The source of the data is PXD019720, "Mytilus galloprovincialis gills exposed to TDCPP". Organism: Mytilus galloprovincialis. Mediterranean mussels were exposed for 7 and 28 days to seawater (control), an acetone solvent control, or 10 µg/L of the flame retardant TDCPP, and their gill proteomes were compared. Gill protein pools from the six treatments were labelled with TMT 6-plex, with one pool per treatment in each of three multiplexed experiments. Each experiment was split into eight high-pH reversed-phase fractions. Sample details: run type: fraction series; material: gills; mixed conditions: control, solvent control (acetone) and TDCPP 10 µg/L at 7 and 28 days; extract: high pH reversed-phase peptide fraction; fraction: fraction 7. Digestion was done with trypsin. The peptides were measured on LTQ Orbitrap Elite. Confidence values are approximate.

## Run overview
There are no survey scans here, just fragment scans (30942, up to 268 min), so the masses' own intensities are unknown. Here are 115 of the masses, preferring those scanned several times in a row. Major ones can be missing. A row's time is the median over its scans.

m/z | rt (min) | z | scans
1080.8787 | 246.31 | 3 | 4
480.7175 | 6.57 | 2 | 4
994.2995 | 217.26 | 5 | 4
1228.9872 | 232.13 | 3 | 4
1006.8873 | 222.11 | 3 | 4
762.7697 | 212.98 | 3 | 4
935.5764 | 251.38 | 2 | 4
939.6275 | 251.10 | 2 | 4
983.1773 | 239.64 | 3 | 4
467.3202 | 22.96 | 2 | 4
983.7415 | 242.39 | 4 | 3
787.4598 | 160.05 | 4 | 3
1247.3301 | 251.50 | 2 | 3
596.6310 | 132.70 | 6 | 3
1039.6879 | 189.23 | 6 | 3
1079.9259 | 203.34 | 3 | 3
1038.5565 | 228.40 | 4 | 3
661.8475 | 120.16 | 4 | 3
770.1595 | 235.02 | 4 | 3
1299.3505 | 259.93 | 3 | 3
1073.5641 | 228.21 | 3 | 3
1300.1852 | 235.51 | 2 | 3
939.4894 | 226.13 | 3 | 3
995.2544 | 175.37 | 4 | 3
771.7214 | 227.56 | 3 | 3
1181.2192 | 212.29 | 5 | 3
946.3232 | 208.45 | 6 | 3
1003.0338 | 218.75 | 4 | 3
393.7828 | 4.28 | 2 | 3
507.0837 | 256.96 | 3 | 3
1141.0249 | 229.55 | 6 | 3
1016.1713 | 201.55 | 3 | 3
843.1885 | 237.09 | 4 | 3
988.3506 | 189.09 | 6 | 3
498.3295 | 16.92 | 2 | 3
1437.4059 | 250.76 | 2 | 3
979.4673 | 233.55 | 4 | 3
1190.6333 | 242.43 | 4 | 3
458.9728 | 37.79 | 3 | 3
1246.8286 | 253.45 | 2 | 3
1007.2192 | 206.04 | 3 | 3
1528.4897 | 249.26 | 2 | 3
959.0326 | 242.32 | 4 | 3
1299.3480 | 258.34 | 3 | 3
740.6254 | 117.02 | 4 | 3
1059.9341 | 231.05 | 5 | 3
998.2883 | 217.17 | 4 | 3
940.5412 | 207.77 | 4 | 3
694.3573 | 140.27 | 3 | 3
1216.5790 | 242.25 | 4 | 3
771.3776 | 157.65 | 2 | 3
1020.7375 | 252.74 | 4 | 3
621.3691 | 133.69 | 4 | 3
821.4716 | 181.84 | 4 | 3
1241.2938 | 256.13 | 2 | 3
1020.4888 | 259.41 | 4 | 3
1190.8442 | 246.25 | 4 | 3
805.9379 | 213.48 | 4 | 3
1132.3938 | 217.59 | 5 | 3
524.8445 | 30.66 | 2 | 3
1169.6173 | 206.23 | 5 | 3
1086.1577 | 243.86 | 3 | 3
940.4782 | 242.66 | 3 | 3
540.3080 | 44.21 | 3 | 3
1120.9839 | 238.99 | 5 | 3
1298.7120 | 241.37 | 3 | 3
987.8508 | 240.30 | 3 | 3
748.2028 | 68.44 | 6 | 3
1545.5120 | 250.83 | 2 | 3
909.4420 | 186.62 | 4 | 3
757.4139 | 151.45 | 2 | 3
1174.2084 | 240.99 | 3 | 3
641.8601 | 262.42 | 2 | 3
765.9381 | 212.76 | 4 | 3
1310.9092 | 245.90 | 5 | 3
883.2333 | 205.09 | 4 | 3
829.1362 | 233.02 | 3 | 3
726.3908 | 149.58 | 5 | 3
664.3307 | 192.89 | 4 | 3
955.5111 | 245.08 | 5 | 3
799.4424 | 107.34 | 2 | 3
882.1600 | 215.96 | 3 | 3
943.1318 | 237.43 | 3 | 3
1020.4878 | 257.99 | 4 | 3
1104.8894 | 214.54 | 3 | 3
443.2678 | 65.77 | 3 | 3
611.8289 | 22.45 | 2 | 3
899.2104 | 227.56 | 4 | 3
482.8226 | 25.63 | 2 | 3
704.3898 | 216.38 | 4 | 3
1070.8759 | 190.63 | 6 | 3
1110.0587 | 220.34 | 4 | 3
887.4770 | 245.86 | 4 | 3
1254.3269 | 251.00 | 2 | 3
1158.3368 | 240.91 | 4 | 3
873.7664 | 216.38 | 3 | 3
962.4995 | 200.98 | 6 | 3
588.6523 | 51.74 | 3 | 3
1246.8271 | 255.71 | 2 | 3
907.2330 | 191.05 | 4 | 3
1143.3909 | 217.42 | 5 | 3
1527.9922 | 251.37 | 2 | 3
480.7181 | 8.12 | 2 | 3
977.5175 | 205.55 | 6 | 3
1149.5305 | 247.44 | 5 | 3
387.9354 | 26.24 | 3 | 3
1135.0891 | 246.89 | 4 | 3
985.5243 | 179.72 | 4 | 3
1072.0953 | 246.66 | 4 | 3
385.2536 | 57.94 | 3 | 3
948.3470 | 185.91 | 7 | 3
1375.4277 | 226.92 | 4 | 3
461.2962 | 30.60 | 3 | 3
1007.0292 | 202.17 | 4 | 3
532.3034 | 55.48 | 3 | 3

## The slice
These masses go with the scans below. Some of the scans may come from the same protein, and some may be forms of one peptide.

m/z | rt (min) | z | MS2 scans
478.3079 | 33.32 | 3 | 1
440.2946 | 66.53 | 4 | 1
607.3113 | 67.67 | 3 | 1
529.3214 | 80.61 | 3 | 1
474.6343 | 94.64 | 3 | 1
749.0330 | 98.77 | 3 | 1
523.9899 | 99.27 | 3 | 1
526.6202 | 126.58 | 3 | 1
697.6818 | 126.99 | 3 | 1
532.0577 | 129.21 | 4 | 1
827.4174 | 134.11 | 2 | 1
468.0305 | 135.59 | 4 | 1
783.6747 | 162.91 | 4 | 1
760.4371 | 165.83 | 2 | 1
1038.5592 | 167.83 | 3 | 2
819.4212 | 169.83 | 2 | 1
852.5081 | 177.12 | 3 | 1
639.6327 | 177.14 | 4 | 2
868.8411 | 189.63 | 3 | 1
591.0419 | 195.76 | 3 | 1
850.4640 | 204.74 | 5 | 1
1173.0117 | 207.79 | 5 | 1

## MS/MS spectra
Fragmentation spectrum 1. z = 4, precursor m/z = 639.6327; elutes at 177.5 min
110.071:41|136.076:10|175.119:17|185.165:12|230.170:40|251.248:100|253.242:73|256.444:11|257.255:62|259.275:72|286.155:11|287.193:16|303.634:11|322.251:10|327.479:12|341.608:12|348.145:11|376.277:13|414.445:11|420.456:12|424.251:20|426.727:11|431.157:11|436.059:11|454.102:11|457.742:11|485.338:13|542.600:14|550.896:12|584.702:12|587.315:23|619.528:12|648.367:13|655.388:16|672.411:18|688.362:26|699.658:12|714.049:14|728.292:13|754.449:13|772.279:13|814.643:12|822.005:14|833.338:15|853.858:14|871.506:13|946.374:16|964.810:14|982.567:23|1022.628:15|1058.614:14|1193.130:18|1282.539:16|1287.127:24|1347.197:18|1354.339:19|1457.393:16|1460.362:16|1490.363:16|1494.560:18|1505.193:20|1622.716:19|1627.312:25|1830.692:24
Matched peaks: 175.119 is y1, 672.411 is y5, 287.193 is b1, 424.251 is b2, 587.315 is b3, 688.362 is b4, 655.388 is y5-NH3, 982.567 is y8-NH3, 110.071 is immonium H, 136.076 is immonium Y, 230.170 is tag ion
Leading candidate: [TMT6plex]-GHYTIGK[TMT6plex]EIVDLVLDRIR (confidence 0.45); [TMT6plex]-GHYTIGK[TMT6plex]EIVDLVLDRLR (confidence 0.45)
Mass alone cannot separate the I and L versions.
Protein: Tubulin alpha chain (MGAL_10B051705, A0A8B6E981)

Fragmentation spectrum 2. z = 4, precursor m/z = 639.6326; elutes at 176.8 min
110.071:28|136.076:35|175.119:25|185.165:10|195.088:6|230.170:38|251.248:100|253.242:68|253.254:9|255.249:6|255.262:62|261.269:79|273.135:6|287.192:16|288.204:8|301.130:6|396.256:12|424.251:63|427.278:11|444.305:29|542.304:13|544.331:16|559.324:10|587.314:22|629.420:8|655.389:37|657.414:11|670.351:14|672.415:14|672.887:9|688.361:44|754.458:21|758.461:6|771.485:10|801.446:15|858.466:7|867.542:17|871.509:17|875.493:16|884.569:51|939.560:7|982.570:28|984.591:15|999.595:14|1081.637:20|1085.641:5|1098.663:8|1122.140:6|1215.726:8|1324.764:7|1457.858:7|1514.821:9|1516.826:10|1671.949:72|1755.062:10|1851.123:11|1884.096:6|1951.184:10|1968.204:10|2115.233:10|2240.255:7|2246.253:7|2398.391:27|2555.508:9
Matched peaks: 175.119 is y1, 288.204 is y2, 444.305 is y3, 672.415 is y5, 771.485 is y6, 884.569 is y7, 999.595 is y8, 1098.663 is y9, 1755.062 is y13, 287.192 is b1, 424.251 is b2, 587.314 is b3, 688.361 is b4, 801.446 is b5, 858.466 is b6, 1215.726 is b7, 672.887 is b8(2+), 1457.858 is b9, 1671.949 is b11, 1884.096 is b13, 427.278 is y3-NH3, 542.304 is y4-NH3, 655.389 is y5-NH3, 754.458 is y6-NH3, 867.542 is y7-NH3, 982.570 is y8-NH3, 1081.637 is y9-NH3, 1851.123 is y14-NH3, 1951.184 is y15-H2O, 2115.233 is y16-NH3, 670.351 is b4-H2O, 396.256 is a2, 2555.508 is prec, 273.135 is int HY-CO, 301.130 is int HY, 544.331 is int GK[TMT6plex]E, 629.420 is int TIGK[TMT6plex], 657.414 is int IGK[TMT6plex]E, 110.071 is immonium H, 136.076 is immonium Y, 230.170 is tag ion
Leading candidate: [TMT6plex]-GHYTIGK[TMT6plex]EIVDLVLDRIR (confidence 0.50); [TMT6plex]-GHYTIGK[TMT6plex]EIVDLVLDRLR (confidence 0.50)
Mass alone cannot separate the I and L versions.
Protein: Tubulin alpha chain (MGAL_10B051705, A0A8B6E981)

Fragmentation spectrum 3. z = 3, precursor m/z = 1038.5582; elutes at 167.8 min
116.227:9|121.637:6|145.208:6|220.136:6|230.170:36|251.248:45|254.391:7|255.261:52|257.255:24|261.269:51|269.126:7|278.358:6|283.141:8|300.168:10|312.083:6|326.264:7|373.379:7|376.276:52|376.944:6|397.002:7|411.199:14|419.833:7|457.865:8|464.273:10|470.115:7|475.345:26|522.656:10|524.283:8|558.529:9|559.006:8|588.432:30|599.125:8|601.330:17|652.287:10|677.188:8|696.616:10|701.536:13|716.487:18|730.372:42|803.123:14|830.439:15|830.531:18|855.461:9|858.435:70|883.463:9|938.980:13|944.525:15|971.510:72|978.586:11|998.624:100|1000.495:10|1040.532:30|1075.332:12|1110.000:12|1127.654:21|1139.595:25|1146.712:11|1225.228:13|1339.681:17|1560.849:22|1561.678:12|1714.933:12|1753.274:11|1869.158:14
Matched peaks: 376.276 is y1, 475.345 is y2, 588.432 is y3, 716.487 is y4, 830.531 is y5, 998.624 is y7, 1127.654 is y8, 1560.849 is y12, 464.273 is b2, 601.330 is b3, 730.372 is b4, 858.435 is b5, 971.510 is b6, 1040.532 is b7, 1139.595 is b8, 1339.681 is b10, 830.439 is a5, 283.141 is int PAN, 411.199 is int PANQ, 524.283 is int PANQL, 230.170 is tag ion
Leading candidate: [TMT6plex]-AYHEQLS[Dehydrated]VAEITNATFEPANQLVK[TMT6plex] (confidence 0.85)
Protein: a variant or close relative of Tubulin alpha chain (MGAL_10B051705, A0A8B6E981)

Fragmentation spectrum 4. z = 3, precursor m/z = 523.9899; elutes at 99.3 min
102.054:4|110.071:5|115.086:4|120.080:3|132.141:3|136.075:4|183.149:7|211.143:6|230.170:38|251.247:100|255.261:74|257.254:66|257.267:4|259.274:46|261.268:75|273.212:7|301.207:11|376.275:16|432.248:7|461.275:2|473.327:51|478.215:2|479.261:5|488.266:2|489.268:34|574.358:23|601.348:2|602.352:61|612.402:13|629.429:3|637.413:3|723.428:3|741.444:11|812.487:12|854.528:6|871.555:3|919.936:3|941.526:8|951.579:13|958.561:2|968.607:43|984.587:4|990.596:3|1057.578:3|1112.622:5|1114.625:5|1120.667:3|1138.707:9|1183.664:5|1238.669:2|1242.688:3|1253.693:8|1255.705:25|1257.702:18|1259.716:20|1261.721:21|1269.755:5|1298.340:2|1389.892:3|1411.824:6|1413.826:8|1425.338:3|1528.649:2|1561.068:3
Matched peaks: 376.275 is y1, 473.327 is y2, 629.429 is y3, 871.555 is y5, 968.607 is y6, 1138.707 is y8, 1269.755 is y9, 301.207 is b1, 432.248 is b2, 489.268 is b3, 602.352 is b4, 812.487 is b6, 941.526 is b7, 612.402 is y3-NH3, 741.444 is y4-NH3, 854.528 is y5-NH3, 951.579 is y6-NH3, 273.212 is a1, 461.275 is a3, 574.358 is a4, 102.054 is immonium E, 230.170 is tag ion
Leading candidate: [TMT6plex]-AMGLPLERPK[TMT6plex] (confidence 0.99)
Protein: Citrate synthase (MGAL_10B048303, A0A8B6C153)

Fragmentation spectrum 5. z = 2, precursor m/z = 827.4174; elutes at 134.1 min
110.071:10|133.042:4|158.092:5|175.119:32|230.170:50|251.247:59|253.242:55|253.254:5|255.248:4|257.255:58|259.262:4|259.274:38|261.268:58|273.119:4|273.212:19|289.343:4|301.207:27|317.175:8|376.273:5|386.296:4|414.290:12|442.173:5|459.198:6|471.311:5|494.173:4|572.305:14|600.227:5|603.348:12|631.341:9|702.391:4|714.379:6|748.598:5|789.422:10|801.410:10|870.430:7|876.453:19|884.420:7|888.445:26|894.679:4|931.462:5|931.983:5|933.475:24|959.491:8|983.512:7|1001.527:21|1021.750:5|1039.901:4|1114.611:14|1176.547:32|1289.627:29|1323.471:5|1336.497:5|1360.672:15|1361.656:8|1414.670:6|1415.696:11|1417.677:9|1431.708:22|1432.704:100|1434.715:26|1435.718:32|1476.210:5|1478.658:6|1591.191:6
Matched peaks: 175.119 is y1, 702.391 is y5, 789.422 is y6, 876.453 is y7, 301.207 is b1, 414.290 is b2, 471.311 is b3, 631.341 is b4, 158.092 is y1-NH3, 273.119 is y2-NH3, 459.198 is y3-NH3, 959.491 is y8-CH4SO, 1176.547 is y10-CH4SO, 1289.627 is y11-CH4SO, 714.379 is b5-CH4SO, 801.410 is b6-CH4SO, 888.445 is b7-CH4SO, 1001.527 is b8-CH4SO, 1114.611 is b9-CH4SO, 273.212 is a1, 386.296 is a2, 603.348 is a4, 133.042 is immonium C(cam), 230.170 is tag ion
Leading candidate: [TMT6plex]-ALGC[Carbamidomethyl]M[Oxidation]SSLIWDR (confidence 0.99)
Protein: Citrate synthase (MGAL_10B048303, A0A8B6C153)

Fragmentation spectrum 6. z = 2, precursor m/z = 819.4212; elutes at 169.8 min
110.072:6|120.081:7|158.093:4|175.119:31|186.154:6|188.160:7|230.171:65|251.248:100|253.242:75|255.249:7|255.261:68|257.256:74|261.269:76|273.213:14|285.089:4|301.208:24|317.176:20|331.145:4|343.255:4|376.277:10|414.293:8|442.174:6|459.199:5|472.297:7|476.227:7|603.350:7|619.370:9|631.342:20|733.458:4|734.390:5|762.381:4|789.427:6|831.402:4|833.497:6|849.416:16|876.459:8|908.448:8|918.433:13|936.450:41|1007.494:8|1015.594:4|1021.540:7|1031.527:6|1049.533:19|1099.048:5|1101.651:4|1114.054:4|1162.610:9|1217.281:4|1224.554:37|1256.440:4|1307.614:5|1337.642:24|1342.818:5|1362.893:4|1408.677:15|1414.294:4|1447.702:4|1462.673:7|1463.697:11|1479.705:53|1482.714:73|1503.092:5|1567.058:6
Compared with scan 5, this peptide measures about 15.99 Da lighter. The peaks in common include that scan's b1, b2, b4, y1, y6 and y7.
Matched peaks: 175.119 is y1, 476.227 is y3, 789.427 is y6, 876.459 is y7, 1007.494 is y8, 1224.554 is y10, 1337.642 is y11, 301.208 is b1, 414.293 is b2, 631.342 is b4, 762.381 is b5, 849.416 is b6, 936.450 is b7, 1049.533 is b8, 1162.610 is b9, 158.093 is y1-NH3, 459.199 is y3-NH3, 831.402 is b6-H2O, 918.433 is b7-H2O, 1031.527 is b8-H2O, 273.213 is a1, 603.350 is a4, 734.390 is a5, 908.448 is a7, 1021.540 is a8, 331.145 is int LGC[Carbamidomethyl], 230.171 is tag ion
Leading candidate: [TMT6plex]-ALGC[Carbamidomethyl]MSSLIWDR (confidence 0.99)
Protein: Citrate synthase (MGAL_10B048303, A0A8B6C153)

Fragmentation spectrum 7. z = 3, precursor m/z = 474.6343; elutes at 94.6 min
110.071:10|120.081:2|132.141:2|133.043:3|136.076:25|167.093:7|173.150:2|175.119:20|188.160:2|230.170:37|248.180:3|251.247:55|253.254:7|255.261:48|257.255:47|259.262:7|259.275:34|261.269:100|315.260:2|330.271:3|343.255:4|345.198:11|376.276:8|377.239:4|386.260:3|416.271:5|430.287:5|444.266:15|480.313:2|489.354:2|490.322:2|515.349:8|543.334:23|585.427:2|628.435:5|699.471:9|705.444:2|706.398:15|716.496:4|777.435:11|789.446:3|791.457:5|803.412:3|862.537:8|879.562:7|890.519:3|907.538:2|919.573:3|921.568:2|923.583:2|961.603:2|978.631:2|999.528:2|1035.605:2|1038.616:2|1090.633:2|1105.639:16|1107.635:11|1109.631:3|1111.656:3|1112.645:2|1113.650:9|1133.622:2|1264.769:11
Matched peaks: 376.276 is y1, 716.496 is y4, 879.562 is y5, 978.631 is y6, 345.198 is b1, 444.266 is b2, 543.334 is b3, 706.398 is b4, 430.287 is y2-NH3, 699.471 is y4-NH3, 862.537 is y5-NH3, 961.603 is y6-NH3, 416.271 is a2, 136.076 is immonium Y, 230.170 is tag ion
Leading candidate: [TMT6plex]-DVVYRLAK[TMT6plex] (confidence 0.99)
Protein: Uncharacterized protein (MGAL_10B065456, A0A8B6GRE4)

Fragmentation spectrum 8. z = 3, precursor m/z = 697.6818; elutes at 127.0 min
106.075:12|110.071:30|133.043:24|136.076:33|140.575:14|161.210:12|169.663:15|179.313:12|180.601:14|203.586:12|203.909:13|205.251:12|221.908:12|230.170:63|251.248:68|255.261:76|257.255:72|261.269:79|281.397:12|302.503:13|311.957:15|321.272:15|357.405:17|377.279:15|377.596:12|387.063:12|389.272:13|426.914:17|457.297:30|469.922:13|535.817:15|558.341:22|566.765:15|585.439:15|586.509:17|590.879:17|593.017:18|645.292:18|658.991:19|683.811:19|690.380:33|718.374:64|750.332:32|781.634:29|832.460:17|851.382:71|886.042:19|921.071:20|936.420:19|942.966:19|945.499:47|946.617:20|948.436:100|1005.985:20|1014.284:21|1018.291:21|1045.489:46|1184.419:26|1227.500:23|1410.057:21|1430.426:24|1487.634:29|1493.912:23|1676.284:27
Matched peaks: 750.332 is y7, 851.382 is y8, 948.436 is y9, 1045.489 is y10, 457.297 is b3, 558.341 is b4, 718.374 is b5, 945.499 is b7, 690.380 is a5, 133.043 is immonium C(cam), 230.170 is tag ion
Leading candidate: [TMT6plex]-GGLTC[Carbamidomethyl]LNTPPTGPGFGC[Carbamidomethyl]R (confidence 0.90)
Protein: NADH dehydrogenase (Ubiquinone) flavoprotein 2 (MGAL_10B070252, A0A8B6BNZ8)

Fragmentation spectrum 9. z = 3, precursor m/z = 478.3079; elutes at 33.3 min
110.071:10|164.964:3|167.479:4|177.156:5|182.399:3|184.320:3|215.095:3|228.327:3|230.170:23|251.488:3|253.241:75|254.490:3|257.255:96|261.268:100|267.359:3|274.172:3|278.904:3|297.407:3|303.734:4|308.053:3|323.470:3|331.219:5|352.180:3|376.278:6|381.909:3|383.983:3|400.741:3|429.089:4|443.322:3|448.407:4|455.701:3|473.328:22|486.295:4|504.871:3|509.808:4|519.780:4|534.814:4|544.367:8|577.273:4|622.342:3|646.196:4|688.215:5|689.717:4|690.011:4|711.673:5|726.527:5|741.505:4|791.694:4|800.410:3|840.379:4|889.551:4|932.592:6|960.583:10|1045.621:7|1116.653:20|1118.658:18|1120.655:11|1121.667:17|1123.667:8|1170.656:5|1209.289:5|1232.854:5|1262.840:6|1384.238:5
Matched peaks: 376.278 is y1, 473.328 is y2, 544.367 is y3, 331.219 is b1, 889.551 is b4, 960.583 is b5, 932.592 is a5, 230.170 is tag ion
Leading candidate: [TMT6plex]-TK[TMT6plex]NSAPK[TMT6plex] (confidence 0.90)
Protein: Integrin beta (MGAL_10B081460, A0A8B6DS00)

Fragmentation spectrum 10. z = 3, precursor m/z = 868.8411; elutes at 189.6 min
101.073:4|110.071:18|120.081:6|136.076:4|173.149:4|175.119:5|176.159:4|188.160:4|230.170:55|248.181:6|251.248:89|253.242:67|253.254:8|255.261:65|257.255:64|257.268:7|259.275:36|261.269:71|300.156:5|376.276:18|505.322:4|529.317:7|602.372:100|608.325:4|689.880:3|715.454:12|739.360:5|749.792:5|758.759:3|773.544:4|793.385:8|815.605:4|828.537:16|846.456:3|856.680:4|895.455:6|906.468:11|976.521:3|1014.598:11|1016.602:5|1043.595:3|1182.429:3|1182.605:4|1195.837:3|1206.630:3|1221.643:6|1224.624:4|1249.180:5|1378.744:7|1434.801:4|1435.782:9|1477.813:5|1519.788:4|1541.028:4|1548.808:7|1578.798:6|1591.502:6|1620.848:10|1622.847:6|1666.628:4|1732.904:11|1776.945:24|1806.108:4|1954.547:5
Matched peaks: 376.276 is y1, 505.322 is y2, 602.372 is y3, 715.454 is y4, 828.537 is y5, 1014.598 is y7, 793.385 is b6, 906.468 is b7, 1378.744 is b9, 689.880 is b9(2+), 1477.813 is b10, 1776.945 is b13, 300.156 is int LAD, 230.170 is tag ion
Leading candidate: [TMT6plex]-SSSSTNLK[TMT6plex]DVLADLIPEK[TMT6plex] (confidence 0.99)
Protein: Citrate synthase (MGAL_10B048303, A0A8B6C153)

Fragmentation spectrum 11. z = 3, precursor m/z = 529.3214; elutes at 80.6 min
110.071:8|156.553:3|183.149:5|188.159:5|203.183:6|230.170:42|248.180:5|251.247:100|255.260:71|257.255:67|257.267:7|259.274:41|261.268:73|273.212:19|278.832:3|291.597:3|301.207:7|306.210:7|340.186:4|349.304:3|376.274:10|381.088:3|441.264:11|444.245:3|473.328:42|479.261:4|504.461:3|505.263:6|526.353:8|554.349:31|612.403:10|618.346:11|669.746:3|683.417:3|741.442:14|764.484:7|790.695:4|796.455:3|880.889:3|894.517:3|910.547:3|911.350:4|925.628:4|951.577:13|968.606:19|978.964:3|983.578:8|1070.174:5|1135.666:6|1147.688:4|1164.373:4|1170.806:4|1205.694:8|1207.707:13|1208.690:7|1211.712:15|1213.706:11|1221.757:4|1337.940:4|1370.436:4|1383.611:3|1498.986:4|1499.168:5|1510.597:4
Against scan 4, the neutral mass is about 15.99 Da heavier. The peaks in common include scan 4's b1, y1, y2 and y6. Moved by the same mass: that scan's b3 to 505.263, b4 to 618.346.
Matched peaks: 376.274 is y1, 473.328 is y2, 968.606 is y6, 301.207 is b1, 505.263 is b3, 618.346 is b4, 612.403 is y3-NH3, 741.442 is y4-NH3, 951.577 is y6-NH3, 441.264 is b3-CH4SO, 554.349 is b4-CH4SO, 764.484 is b6-CH4SO, 273.212 is a1, 230.170 is tag ion
Leading candidate: [TMT6plex]-AM[Oxidation]GLPLERPK[TMT6plex] (confidence 0.99)
Protein: Citrate synthase (MGAL_10B048303, A0A8B6C153)

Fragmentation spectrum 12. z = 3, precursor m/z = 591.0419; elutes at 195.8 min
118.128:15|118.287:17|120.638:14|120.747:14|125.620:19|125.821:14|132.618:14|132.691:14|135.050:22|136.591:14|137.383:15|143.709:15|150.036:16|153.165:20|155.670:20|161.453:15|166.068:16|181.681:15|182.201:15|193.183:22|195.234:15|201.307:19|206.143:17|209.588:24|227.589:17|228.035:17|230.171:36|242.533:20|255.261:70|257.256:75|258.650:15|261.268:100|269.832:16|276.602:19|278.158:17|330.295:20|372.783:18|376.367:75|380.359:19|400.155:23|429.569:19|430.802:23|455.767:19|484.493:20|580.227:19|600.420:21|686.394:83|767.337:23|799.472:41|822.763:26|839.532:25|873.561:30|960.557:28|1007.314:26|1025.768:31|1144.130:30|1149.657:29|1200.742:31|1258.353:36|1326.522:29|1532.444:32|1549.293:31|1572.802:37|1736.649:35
Matched peaks: 873.561 is y5, 1200.742 is y8, 686.394 is b4, 799.472 is b5, 230.171 is tag ion
Leading candidate: [TMT6plex]-EIVDLVLDK[TMT6plex]IR (confidence 0.90)
Protein: a variant or close relative of Tubulin alpha chain (MGAL_10B051705, A0A8B6E981)

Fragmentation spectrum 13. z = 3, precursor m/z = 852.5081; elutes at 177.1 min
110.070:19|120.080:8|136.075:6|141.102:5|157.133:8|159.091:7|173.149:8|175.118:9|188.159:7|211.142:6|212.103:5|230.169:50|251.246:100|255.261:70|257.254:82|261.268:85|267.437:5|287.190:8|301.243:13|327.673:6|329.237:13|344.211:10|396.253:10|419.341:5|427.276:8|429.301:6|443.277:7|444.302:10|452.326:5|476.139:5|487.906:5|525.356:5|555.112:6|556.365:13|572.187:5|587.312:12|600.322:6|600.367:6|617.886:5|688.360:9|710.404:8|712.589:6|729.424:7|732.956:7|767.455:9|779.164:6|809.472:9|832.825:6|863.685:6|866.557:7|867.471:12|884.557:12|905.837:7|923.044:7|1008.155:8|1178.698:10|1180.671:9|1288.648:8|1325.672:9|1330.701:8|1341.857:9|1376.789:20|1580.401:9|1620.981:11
Matched peaks: 175.118 is y1, 444.302 is y3, 884.557 is y7, 287.190 is b1, 587.312 is b3, 688.360 is b4, 729.424 is b9(2+), 427.276 is y3-NH3, 866.557 is y7-H2O, 396.253 is a2, 110.070 is immonium H, 136.075 is immonium Y, 230.169 is tag ion
Leading candidate: [TMT6plex]-GHYTIGK[TMT6plex]EIVDLVLDRIR (confidence 0.45); [TMT6plex]-GHYTIGK[TMT6plex]EIVDLVLDRLR (confidence 0.45)
Mass alone cannot separate the I and L versions.
Protein: Tubulin alpha chain (MGAL_10B051705, A0A8B6E981)
Probable co-eluting peptide: [TMT6plex]-VPVSLIQSFEK[TMT6plex]/2 at m/z 853.02, with 525.356 is b3, 867.471 is y5, 1180.671 is y8, 1376.789 is y10

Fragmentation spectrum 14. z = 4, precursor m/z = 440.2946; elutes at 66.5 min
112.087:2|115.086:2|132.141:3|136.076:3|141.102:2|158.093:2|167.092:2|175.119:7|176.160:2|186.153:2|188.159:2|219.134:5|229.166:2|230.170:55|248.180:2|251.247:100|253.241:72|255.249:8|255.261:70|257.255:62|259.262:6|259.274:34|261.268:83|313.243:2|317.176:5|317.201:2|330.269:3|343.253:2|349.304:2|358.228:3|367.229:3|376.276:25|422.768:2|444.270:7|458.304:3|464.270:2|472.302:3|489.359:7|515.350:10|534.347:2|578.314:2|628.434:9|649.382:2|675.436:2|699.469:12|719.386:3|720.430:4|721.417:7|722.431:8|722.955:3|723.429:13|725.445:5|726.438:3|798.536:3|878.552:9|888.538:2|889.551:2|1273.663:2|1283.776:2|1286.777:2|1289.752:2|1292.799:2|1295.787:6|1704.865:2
Matched peaks: 376.276 is y1, 358.228 is b1, 422.768 is b3(2+), 472.302 is b4(2+), 515.350 is y2-NH3, 628.434 is y3-NH3, 699.469 is y4-NH3, 798.536 is y5-NH3, 112.087 is immonium R-NH3, 230.170 is tag ion
Leading candidate: [TMT6plex]-QK[TMT6plex]EVVALRK[TMT6plex] (confidence 0.90)
Protein: Citrate synthase (MGAL_10B048303, A0A8B6C153)

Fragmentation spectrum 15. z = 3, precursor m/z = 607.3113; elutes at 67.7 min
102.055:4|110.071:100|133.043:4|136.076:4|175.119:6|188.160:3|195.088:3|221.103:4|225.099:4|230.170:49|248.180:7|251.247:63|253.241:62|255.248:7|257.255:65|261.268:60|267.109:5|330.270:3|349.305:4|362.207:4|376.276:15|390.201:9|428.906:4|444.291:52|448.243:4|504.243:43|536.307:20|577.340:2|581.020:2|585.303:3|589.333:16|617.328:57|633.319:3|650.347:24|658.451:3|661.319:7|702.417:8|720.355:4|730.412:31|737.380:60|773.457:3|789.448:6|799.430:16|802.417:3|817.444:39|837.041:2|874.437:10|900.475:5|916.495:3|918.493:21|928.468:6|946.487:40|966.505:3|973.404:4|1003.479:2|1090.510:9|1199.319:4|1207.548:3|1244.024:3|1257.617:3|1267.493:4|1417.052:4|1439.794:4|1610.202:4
Matched peaks: 376.276 is y1, 536.307 is y2, 650.347 is y3, 737.380 is y4, 874.437 is y5, 1003.479 is y6, 1090.510 is y7, 390.201 is b1, 504.243 is b2, 617.328 is b3, 730.412 is b4, 817.444 is b5, 946.487 is b6, 633.319 is y3-NH3, 720.355 is y4-NH3, 799.430 is b5-H2O, 928.468 is b6-H2O, 362.207 is a1, 589.333 is a3, 702.417 is a4, 789.448 is a5, 918.493 is a6, 225.099 is int HS, 267.109 is int EH, 102.055 is immonium E, 110.071 is immonium H, 133.043 is immonium C(cam), 230.170 is tag ion
Leading candidate: [TMT6plex]-C[Carbamidomethyl]NLLSEHSNC[Carbamidomethyl]K[TMT6plex] (confidence 0.99)
Protein: Integrin beta (MGAL_10B081460, A0A8B6DS00)

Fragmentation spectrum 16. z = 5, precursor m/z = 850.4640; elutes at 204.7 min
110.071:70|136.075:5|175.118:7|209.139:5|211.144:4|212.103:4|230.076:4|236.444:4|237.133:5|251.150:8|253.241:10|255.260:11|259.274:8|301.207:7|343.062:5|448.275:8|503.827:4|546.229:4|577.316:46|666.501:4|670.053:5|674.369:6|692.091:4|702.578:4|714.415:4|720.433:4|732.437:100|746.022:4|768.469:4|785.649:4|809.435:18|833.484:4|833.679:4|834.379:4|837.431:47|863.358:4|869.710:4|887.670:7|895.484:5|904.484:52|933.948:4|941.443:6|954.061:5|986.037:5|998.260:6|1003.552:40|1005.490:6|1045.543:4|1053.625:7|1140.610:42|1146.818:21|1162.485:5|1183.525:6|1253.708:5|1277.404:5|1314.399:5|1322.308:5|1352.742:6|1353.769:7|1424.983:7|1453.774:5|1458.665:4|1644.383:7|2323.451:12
Matched peaks: 175.118 is y1, 732.437 is y6, 904.484 is y8, 1003.552 is y9, 1140.610 is y10, 301.207 is b1, 448.275 is b2, 577.316 is b3, 674.369 is b4, 837.431 is b5, 809.435 is a5, 209.139 is int HV-CO, 211.144 is int PL, 230.076 is int ND, 237.133 is int HV, 251.150 is int IH, 110.071 is immonium H, 136.075 is immonium Y
Leading candidate: [TMT6plex]-AFEPYPPSK[TMT6plex]PLFGIHLANDVEDVIHVGDPIYAIR (confidence 0.90)
Protein: MOSC domain-containing protein (MGAL_10B036035, A0A8B6EAM6)

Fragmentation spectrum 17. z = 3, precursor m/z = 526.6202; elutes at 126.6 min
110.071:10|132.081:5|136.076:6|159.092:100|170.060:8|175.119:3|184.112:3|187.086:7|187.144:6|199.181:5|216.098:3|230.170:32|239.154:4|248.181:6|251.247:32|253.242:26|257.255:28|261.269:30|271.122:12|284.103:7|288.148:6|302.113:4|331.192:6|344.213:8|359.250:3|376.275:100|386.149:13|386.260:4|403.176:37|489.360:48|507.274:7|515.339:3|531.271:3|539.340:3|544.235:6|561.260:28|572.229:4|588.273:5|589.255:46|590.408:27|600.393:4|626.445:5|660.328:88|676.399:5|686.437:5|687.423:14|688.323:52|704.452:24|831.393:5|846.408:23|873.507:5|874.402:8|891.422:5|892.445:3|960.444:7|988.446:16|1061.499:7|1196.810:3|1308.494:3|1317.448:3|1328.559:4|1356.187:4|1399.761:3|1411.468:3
Matched peaks: 376.275 is y1, 489.360 is y2, 590.408 is y3, 704.452 is y4, 288.148 is b2, 403.176 is b3, 589.255 is b4, 688.323 is b5, 874.402 is b6, 988.446 is b7, 359.250 is y1-NH3, 686.437 is y4-H2O, 687.423 is y4-NH3, 344.213 is y4-NH3(2+), 873.507 is y5-NH3, 271.122 is b2-NH3, 386.149 is b3-NH3, 572.229 is b4-NH3, 561.260 is a4, 660.328 is a5, 846.408 is a6, 960.444 is a7, 216.098 is int NT, 302.113 is int DW, 159.092 is immonium W, 230.170 is tag ion
Leading candidate: MRDWVWNTLK[TMT6plex] (confidence 0.99)
Protein: Citrate synthase (MGAL_10B048303, A0A8B6C153)

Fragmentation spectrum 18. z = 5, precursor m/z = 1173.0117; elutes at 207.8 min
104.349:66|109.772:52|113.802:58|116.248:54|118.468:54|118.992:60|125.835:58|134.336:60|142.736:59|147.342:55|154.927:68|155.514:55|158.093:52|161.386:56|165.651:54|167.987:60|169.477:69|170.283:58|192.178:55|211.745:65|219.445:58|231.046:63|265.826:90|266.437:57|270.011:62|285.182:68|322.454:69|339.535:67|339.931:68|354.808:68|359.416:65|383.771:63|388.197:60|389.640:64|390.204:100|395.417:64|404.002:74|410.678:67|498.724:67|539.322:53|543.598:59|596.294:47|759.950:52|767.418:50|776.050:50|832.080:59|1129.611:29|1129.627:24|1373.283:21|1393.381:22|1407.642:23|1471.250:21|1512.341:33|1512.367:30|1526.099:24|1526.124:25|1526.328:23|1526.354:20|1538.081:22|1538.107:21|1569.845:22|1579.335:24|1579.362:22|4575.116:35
Matched peaks: none made
Leading candidate: not identified

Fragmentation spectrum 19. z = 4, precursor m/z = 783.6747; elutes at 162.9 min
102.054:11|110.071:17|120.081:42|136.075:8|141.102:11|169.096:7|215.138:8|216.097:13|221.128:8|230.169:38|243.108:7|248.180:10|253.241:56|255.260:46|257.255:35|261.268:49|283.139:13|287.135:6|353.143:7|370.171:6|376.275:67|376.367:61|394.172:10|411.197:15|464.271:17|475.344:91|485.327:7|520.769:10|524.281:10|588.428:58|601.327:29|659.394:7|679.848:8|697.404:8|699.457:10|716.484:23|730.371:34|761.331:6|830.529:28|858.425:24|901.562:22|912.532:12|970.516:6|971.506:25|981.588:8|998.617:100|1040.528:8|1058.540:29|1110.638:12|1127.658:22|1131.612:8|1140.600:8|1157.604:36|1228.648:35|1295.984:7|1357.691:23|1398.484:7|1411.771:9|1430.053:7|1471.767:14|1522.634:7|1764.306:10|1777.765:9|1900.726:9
Relative to scan 3, this peptide measures about 18.02 Da heavier. Shared peaks include scan 3's b6, y1, y2, y3, y4, y5, y7 and y8. Shifted by that mass: that scan's b7 to 1058.540, b8 to 1157.604, b10 to 1357.691.
Matched peaks: 376.275 is y1, 475.344 is y2, 588.428 is y3, 716.484 is y4, 830.529 is y5, 901.562 is y6, 998.617 is y7, 1127.658 is y8, 464.271 is b2, 601.327 is b3, 730.371 is b4, 858.425 is b5, 971.506 is b6, 1058.540 is b7, 1157.604 is b8, 1228.648 is b9, 1357.691 is b10, 699.457 is y4-NH3, 981.588 is y7-NH3, 1110.638 is y8-NH3, 1040.528 is b7-H2O, 520.769 is b7-H2O(2+), 1140.600 is b8-NH3, 141.102 is int PA-CO, 169.096 is int PA, 215.138 is int IT, 216.097 is int TN, 243.108 is int NQ, 283.139 is int PAN, 287.135 is int TNA, 411.197 is int PANQ, 524.281 is int PANQL, 102.054 is immonium E, 110.071 is immonium H, 120.081 is immonium F, 136.075 is immonium Y, 230.169 is tag ion
Leading candidate: [TMT6plex]-AYHEQLSVAEITNATFEPANQLVK[TMT6plex] (confidence 0.99)
Protein: a variant or close relative of Tubulin alpha chain (MGAL_10B051705, A0A8B6E981)

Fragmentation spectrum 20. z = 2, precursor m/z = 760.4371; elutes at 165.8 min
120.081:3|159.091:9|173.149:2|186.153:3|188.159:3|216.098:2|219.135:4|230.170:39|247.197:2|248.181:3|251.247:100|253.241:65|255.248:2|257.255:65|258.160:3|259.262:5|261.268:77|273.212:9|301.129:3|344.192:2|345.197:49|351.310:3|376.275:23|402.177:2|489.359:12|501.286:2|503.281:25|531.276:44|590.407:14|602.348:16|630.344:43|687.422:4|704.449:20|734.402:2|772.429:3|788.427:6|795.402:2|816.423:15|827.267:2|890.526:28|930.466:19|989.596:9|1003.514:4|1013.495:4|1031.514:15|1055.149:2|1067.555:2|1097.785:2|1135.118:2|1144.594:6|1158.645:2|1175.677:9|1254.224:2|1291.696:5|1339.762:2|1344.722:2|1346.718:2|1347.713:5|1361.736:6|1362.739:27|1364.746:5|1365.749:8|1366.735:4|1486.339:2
Relative to scan 17, the neutral mass is about 57.98 Da lighter. Shared peaks include scan 17's y1, y2, y3 and y4. Shifted by that mass: that scan's b3 to 345.197 (b1 here), b4 to 531.276 (b2 here), b5 to 630.344 (b3 here), b6 to 816.423 (b4 here), b7 to 930.466 (b5 here).
Matched peaks: 376.275 is y1, 489.359 is y2, 590.407 is y3, 704.449 is y4, 890.526 is y5, 989.596 is y6, 1175.677 is y7, 345.197 is b1, 531.276 is b2, 630.344 is b3, 816.423 is b4, 930.466 is b5, 1031.514 is b6, 1144.594 is b7, 687.422 is y4-NH3, 1158.645 is y7-NH3, 1013.495 is b6-H2O, 503.281 is a2, 602.348 is a3, 788.427 is a4, 1003.514 is a6, 216.098 is int NT, 301.129 is int WN, 402.177 is int WNT, 159.091 is immonium W, 230.170 is tag ion
Leading candidate: [TMT6plex]-DWVWNTLK[TMT6plex] (confidence 0.99)
Protein: Citrate synthase (MGAL_10B048303, A0A8B6C153)

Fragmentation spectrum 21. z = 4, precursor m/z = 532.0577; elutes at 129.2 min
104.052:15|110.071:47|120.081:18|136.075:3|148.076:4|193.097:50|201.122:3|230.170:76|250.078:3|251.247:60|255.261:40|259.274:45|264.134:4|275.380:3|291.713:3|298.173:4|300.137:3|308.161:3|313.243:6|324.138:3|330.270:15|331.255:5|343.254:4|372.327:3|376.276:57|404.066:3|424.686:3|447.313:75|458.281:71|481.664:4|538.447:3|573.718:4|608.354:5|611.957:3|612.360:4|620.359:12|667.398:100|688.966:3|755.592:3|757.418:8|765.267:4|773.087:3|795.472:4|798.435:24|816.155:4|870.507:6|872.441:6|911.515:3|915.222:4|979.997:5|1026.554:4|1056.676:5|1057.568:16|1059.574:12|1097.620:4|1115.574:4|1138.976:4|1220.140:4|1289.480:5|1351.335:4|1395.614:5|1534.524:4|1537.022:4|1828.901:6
Matched peaks: 376.276 is y1, 798.435 is y4, 911.515 is y5, 1026.554 is y6, 343.254 is b1, 458.281 is b2, 298.173 is b3(2+), 757.418 is y8-NH3(2+), 620.359 is int K[TMT6plex]FD, 104.052 is immonium M, 110.071 is immonium H, 120.081 is immonium F, 230.170 is tag ion
Leading candidate: [TMT6plex]-LDHK[TMT6plex]FDLM[Oxidation]FQK[TMT6plex] (confidence 0.99)
Protein: a variant or close relative of Tubulin alpha chain (MGAL_10B051705, A0A8B6E981)

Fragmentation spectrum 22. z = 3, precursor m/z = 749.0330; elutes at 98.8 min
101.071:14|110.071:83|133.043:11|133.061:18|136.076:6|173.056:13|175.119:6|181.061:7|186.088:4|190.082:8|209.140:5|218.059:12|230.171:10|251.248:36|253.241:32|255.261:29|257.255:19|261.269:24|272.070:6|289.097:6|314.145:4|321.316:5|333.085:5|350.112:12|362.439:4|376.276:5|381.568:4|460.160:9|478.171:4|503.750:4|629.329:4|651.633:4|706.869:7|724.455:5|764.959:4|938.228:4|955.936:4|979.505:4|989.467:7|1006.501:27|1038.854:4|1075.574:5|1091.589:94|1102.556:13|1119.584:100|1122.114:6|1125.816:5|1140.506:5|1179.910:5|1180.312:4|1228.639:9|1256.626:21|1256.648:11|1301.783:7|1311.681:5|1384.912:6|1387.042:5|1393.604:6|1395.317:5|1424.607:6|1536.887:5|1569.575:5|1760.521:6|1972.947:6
Matched peaks: 133.061 is y1, 190.082 is y2, 350.112 is y3, 478.171 is y4, 1006.501 is b6, 503.750 is b6(2+), 1119.584 is b7, 1256.648 is b8, 706.869 is b10(2+), 173.056 is y2-NH3, 333.085 is y3-NH3, 460.160 is y4-H2O, 629.329 is b3-NH3, 989.467 is b6-NH3, 1102.556 is b7-NH3, 1091.589 is a7, 1228.639 is a8, 314.145 is int GQAG, 101.071 is immonium Q, 110.071 is immonium H, 133.043 is immonium C(cam), 230.171 is tag ion
Leading candidate: [TMT6plex]-MREC[Carbamidomethyl]ISIHVGQAGVQC[Carbamidomethyl]GN (confidence 0.90)
Protein: a variant or close relative of Tubulin alpha chain (MGAL_10B051705, A0A8B6E981)

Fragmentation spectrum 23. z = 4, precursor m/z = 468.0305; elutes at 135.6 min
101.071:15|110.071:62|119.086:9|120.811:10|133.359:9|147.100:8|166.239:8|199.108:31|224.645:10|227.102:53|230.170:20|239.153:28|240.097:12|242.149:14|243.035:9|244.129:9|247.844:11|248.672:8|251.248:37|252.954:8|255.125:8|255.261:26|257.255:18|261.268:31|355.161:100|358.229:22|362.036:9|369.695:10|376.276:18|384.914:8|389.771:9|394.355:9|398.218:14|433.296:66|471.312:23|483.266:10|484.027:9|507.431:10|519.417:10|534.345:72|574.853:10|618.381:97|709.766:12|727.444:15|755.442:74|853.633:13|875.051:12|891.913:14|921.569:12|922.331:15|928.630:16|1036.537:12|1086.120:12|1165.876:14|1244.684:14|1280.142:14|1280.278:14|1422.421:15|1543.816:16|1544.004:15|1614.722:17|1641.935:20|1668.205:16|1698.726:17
Matched peaks: 376.276 is y1, 433.296 is y2, 534.345 is y3, 358.229 is b1, 471.312 is b2, 618.381 is b3, 755.442 is b4, 727.444 is a4, 355.161 is int PEQ, 398.218 is int LFH, 101.071 is immonium Q, 110.071 is immonium H, 230.170 is tag ion
Leading candidate: [TMT6plex]-QLFHPEQLITGK[TMT6plex] (confidence 0.99)
Protein: a variant or close relative of Tubulin alpha chain (MGAL_10B051705, A0A8B6E981)

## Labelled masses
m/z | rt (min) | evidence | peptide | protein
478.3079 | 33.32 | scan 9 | [TMT6plex]-TK[TMT6plex]NSAPK[TMT6plex] | Integrin beta (A0A8B6DS00)
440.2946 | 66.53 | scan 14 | [TMT6plex]-QK[TMT6plex]EVVALRK[TMT6plex] | Citrate synthase (A0A8B6C153)
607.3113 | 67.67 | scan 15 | [TMT6plex]-C[Carbamidomethyl]NLLSEHSNC[Carbamidomethyl]K[TMT6plex] | Integrin beta (A0A8B6DS00)
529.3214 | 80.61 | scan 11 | [TMT6plex]-AM[Oxidation]GLPLERPK[TMT6plex] | Citrate synthase (A0A8B6C153)
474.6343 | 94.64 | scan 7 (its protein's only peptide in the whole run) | [TMT6plex]-DVVYRLAK[TMT6plex] | Uncharacterized protein (A0A8B6GRE4) (rests on one peptide)
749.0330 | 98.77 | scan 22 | [TMT6plex]-MREC[Carbamidomethyl]ISIHVGQAGVQC[Carbamidomethyl]GN | a variant or close relative of Tubulin alpha chain (A0A8B6E981)
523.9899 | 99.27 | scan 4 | [TMT6plex]-AMGLPLERPK[TMT6plex] | Citrate synthase (A0A8B6C153)
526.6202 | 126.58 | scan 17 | MRDWVWNTLK[TMT6plex] | Citrate synthase (A0A8B6C153)
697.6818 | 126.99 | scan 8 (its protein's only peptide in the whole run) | [TMT6plex]-GGLTC[Carbamidomethyl]LNTPPTGPGFGC[Carbamidomethyl]R | NADH dehydrogenase (Ubiquinone) flavoprotein 2 (A0A8B6BNZ8) (rests on one peptide)
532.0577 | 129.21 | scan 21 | [TMT6plex]-LDHK[TMT6plex]FDLM[Oxidation]FQK[TMT6plex] | a variant or close relative of Tubulin alpha chain (A0A8B6E981)
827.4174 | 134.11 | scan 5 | [TMT6plex]-ALGC[Carbamidomethyl]M[Oxidation]SSLIWDR | Citrate synthase (A0A8B6C153)
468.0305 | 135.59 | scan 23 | [TMT6plex]-QLFHPEQLITGK[TMT6plex] | a variant or close relative of Tubulin alpha chain (A0A8B6E981)
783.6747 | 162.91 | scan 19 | [TMT6plex]-AYHEQLSVAEITNATFEPANQLVK[TMT6plex] | a variant or close relative of Tubulin alpha chain (A0A8B6E981)
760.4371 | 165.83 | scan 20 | [TMT6plex]-DWVWNTLK[TMT6plex] | Citrate synthase (A0A8B6C153)
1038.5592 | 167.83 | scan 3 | [TMT6plex]-AYHEQLS[Dehydrated]VAEITNATFEPANQLVK[TMT6plex] | a variant or close relative of Tubulin alpha chain (A0A8B6E981)
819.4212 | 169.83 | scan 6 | [TMT6plex]-ALGC[Carbamidomethyl]MSSLIWDR | Citrate synthase (A0A8B6C153)
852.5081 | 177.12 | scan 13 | [TMT6plex]-GHYTIGK[TMT6plex]EIVDLVLDRIR (I or L uncertain) | Tubulin alpha chain (A0A8B6E981)
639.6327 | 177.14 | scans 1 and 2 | [TMT6plex]-GHYTIGK[TMT6plex]EIVDLVLDRIR (I or L uncertain) | Tubulin alpha chain (A0A8B6E981)
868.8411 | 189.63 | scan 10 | [TMT6plex]-SSSSTNLK[TMT6plex]DVLADLIPEK[TMT6plex] | Citrate synthase (A0A8B6C153)
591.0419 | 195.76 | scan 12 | [TMT6plex]-EIVDLVLDK[TMT6plex]IR | a variant or close relative of Tubulin alpha chain (A0A8B6E981)
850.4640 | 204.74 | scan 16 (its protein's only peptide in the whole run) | [TMT6plex]-AFEPYPPSK[TMT6plex]PLFGIHLANDVEDVIHVGDPIYAIR | MOSC domain-containing protein (A0A8B6EAM6) (rests on one peptide)
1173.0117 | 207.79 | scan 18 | not assigned | -

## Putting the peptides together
- Scans 1, 2, 3, 12, 13, 19, 21, 22 and 23: 6 peptides of Tubulin alpha chain (MGAL_10B051705, A0A8B6E981) or of its close relatives.
- Scans 4, 5, 6, 10, 11, 14, 17 and 20: 6 peptides of Citrate synthase (MGAL_10B048303, A0A8B6C153). These scans cover residues 29-55, 332-341 and 433-454 of its 469 residues.
- Scans 9 and 15: 2 peptides of Integrin beta (MGAL_10B081460, A0A8B6DS00). These scans cover residues 66-76 and 90-96 of its 503 residues.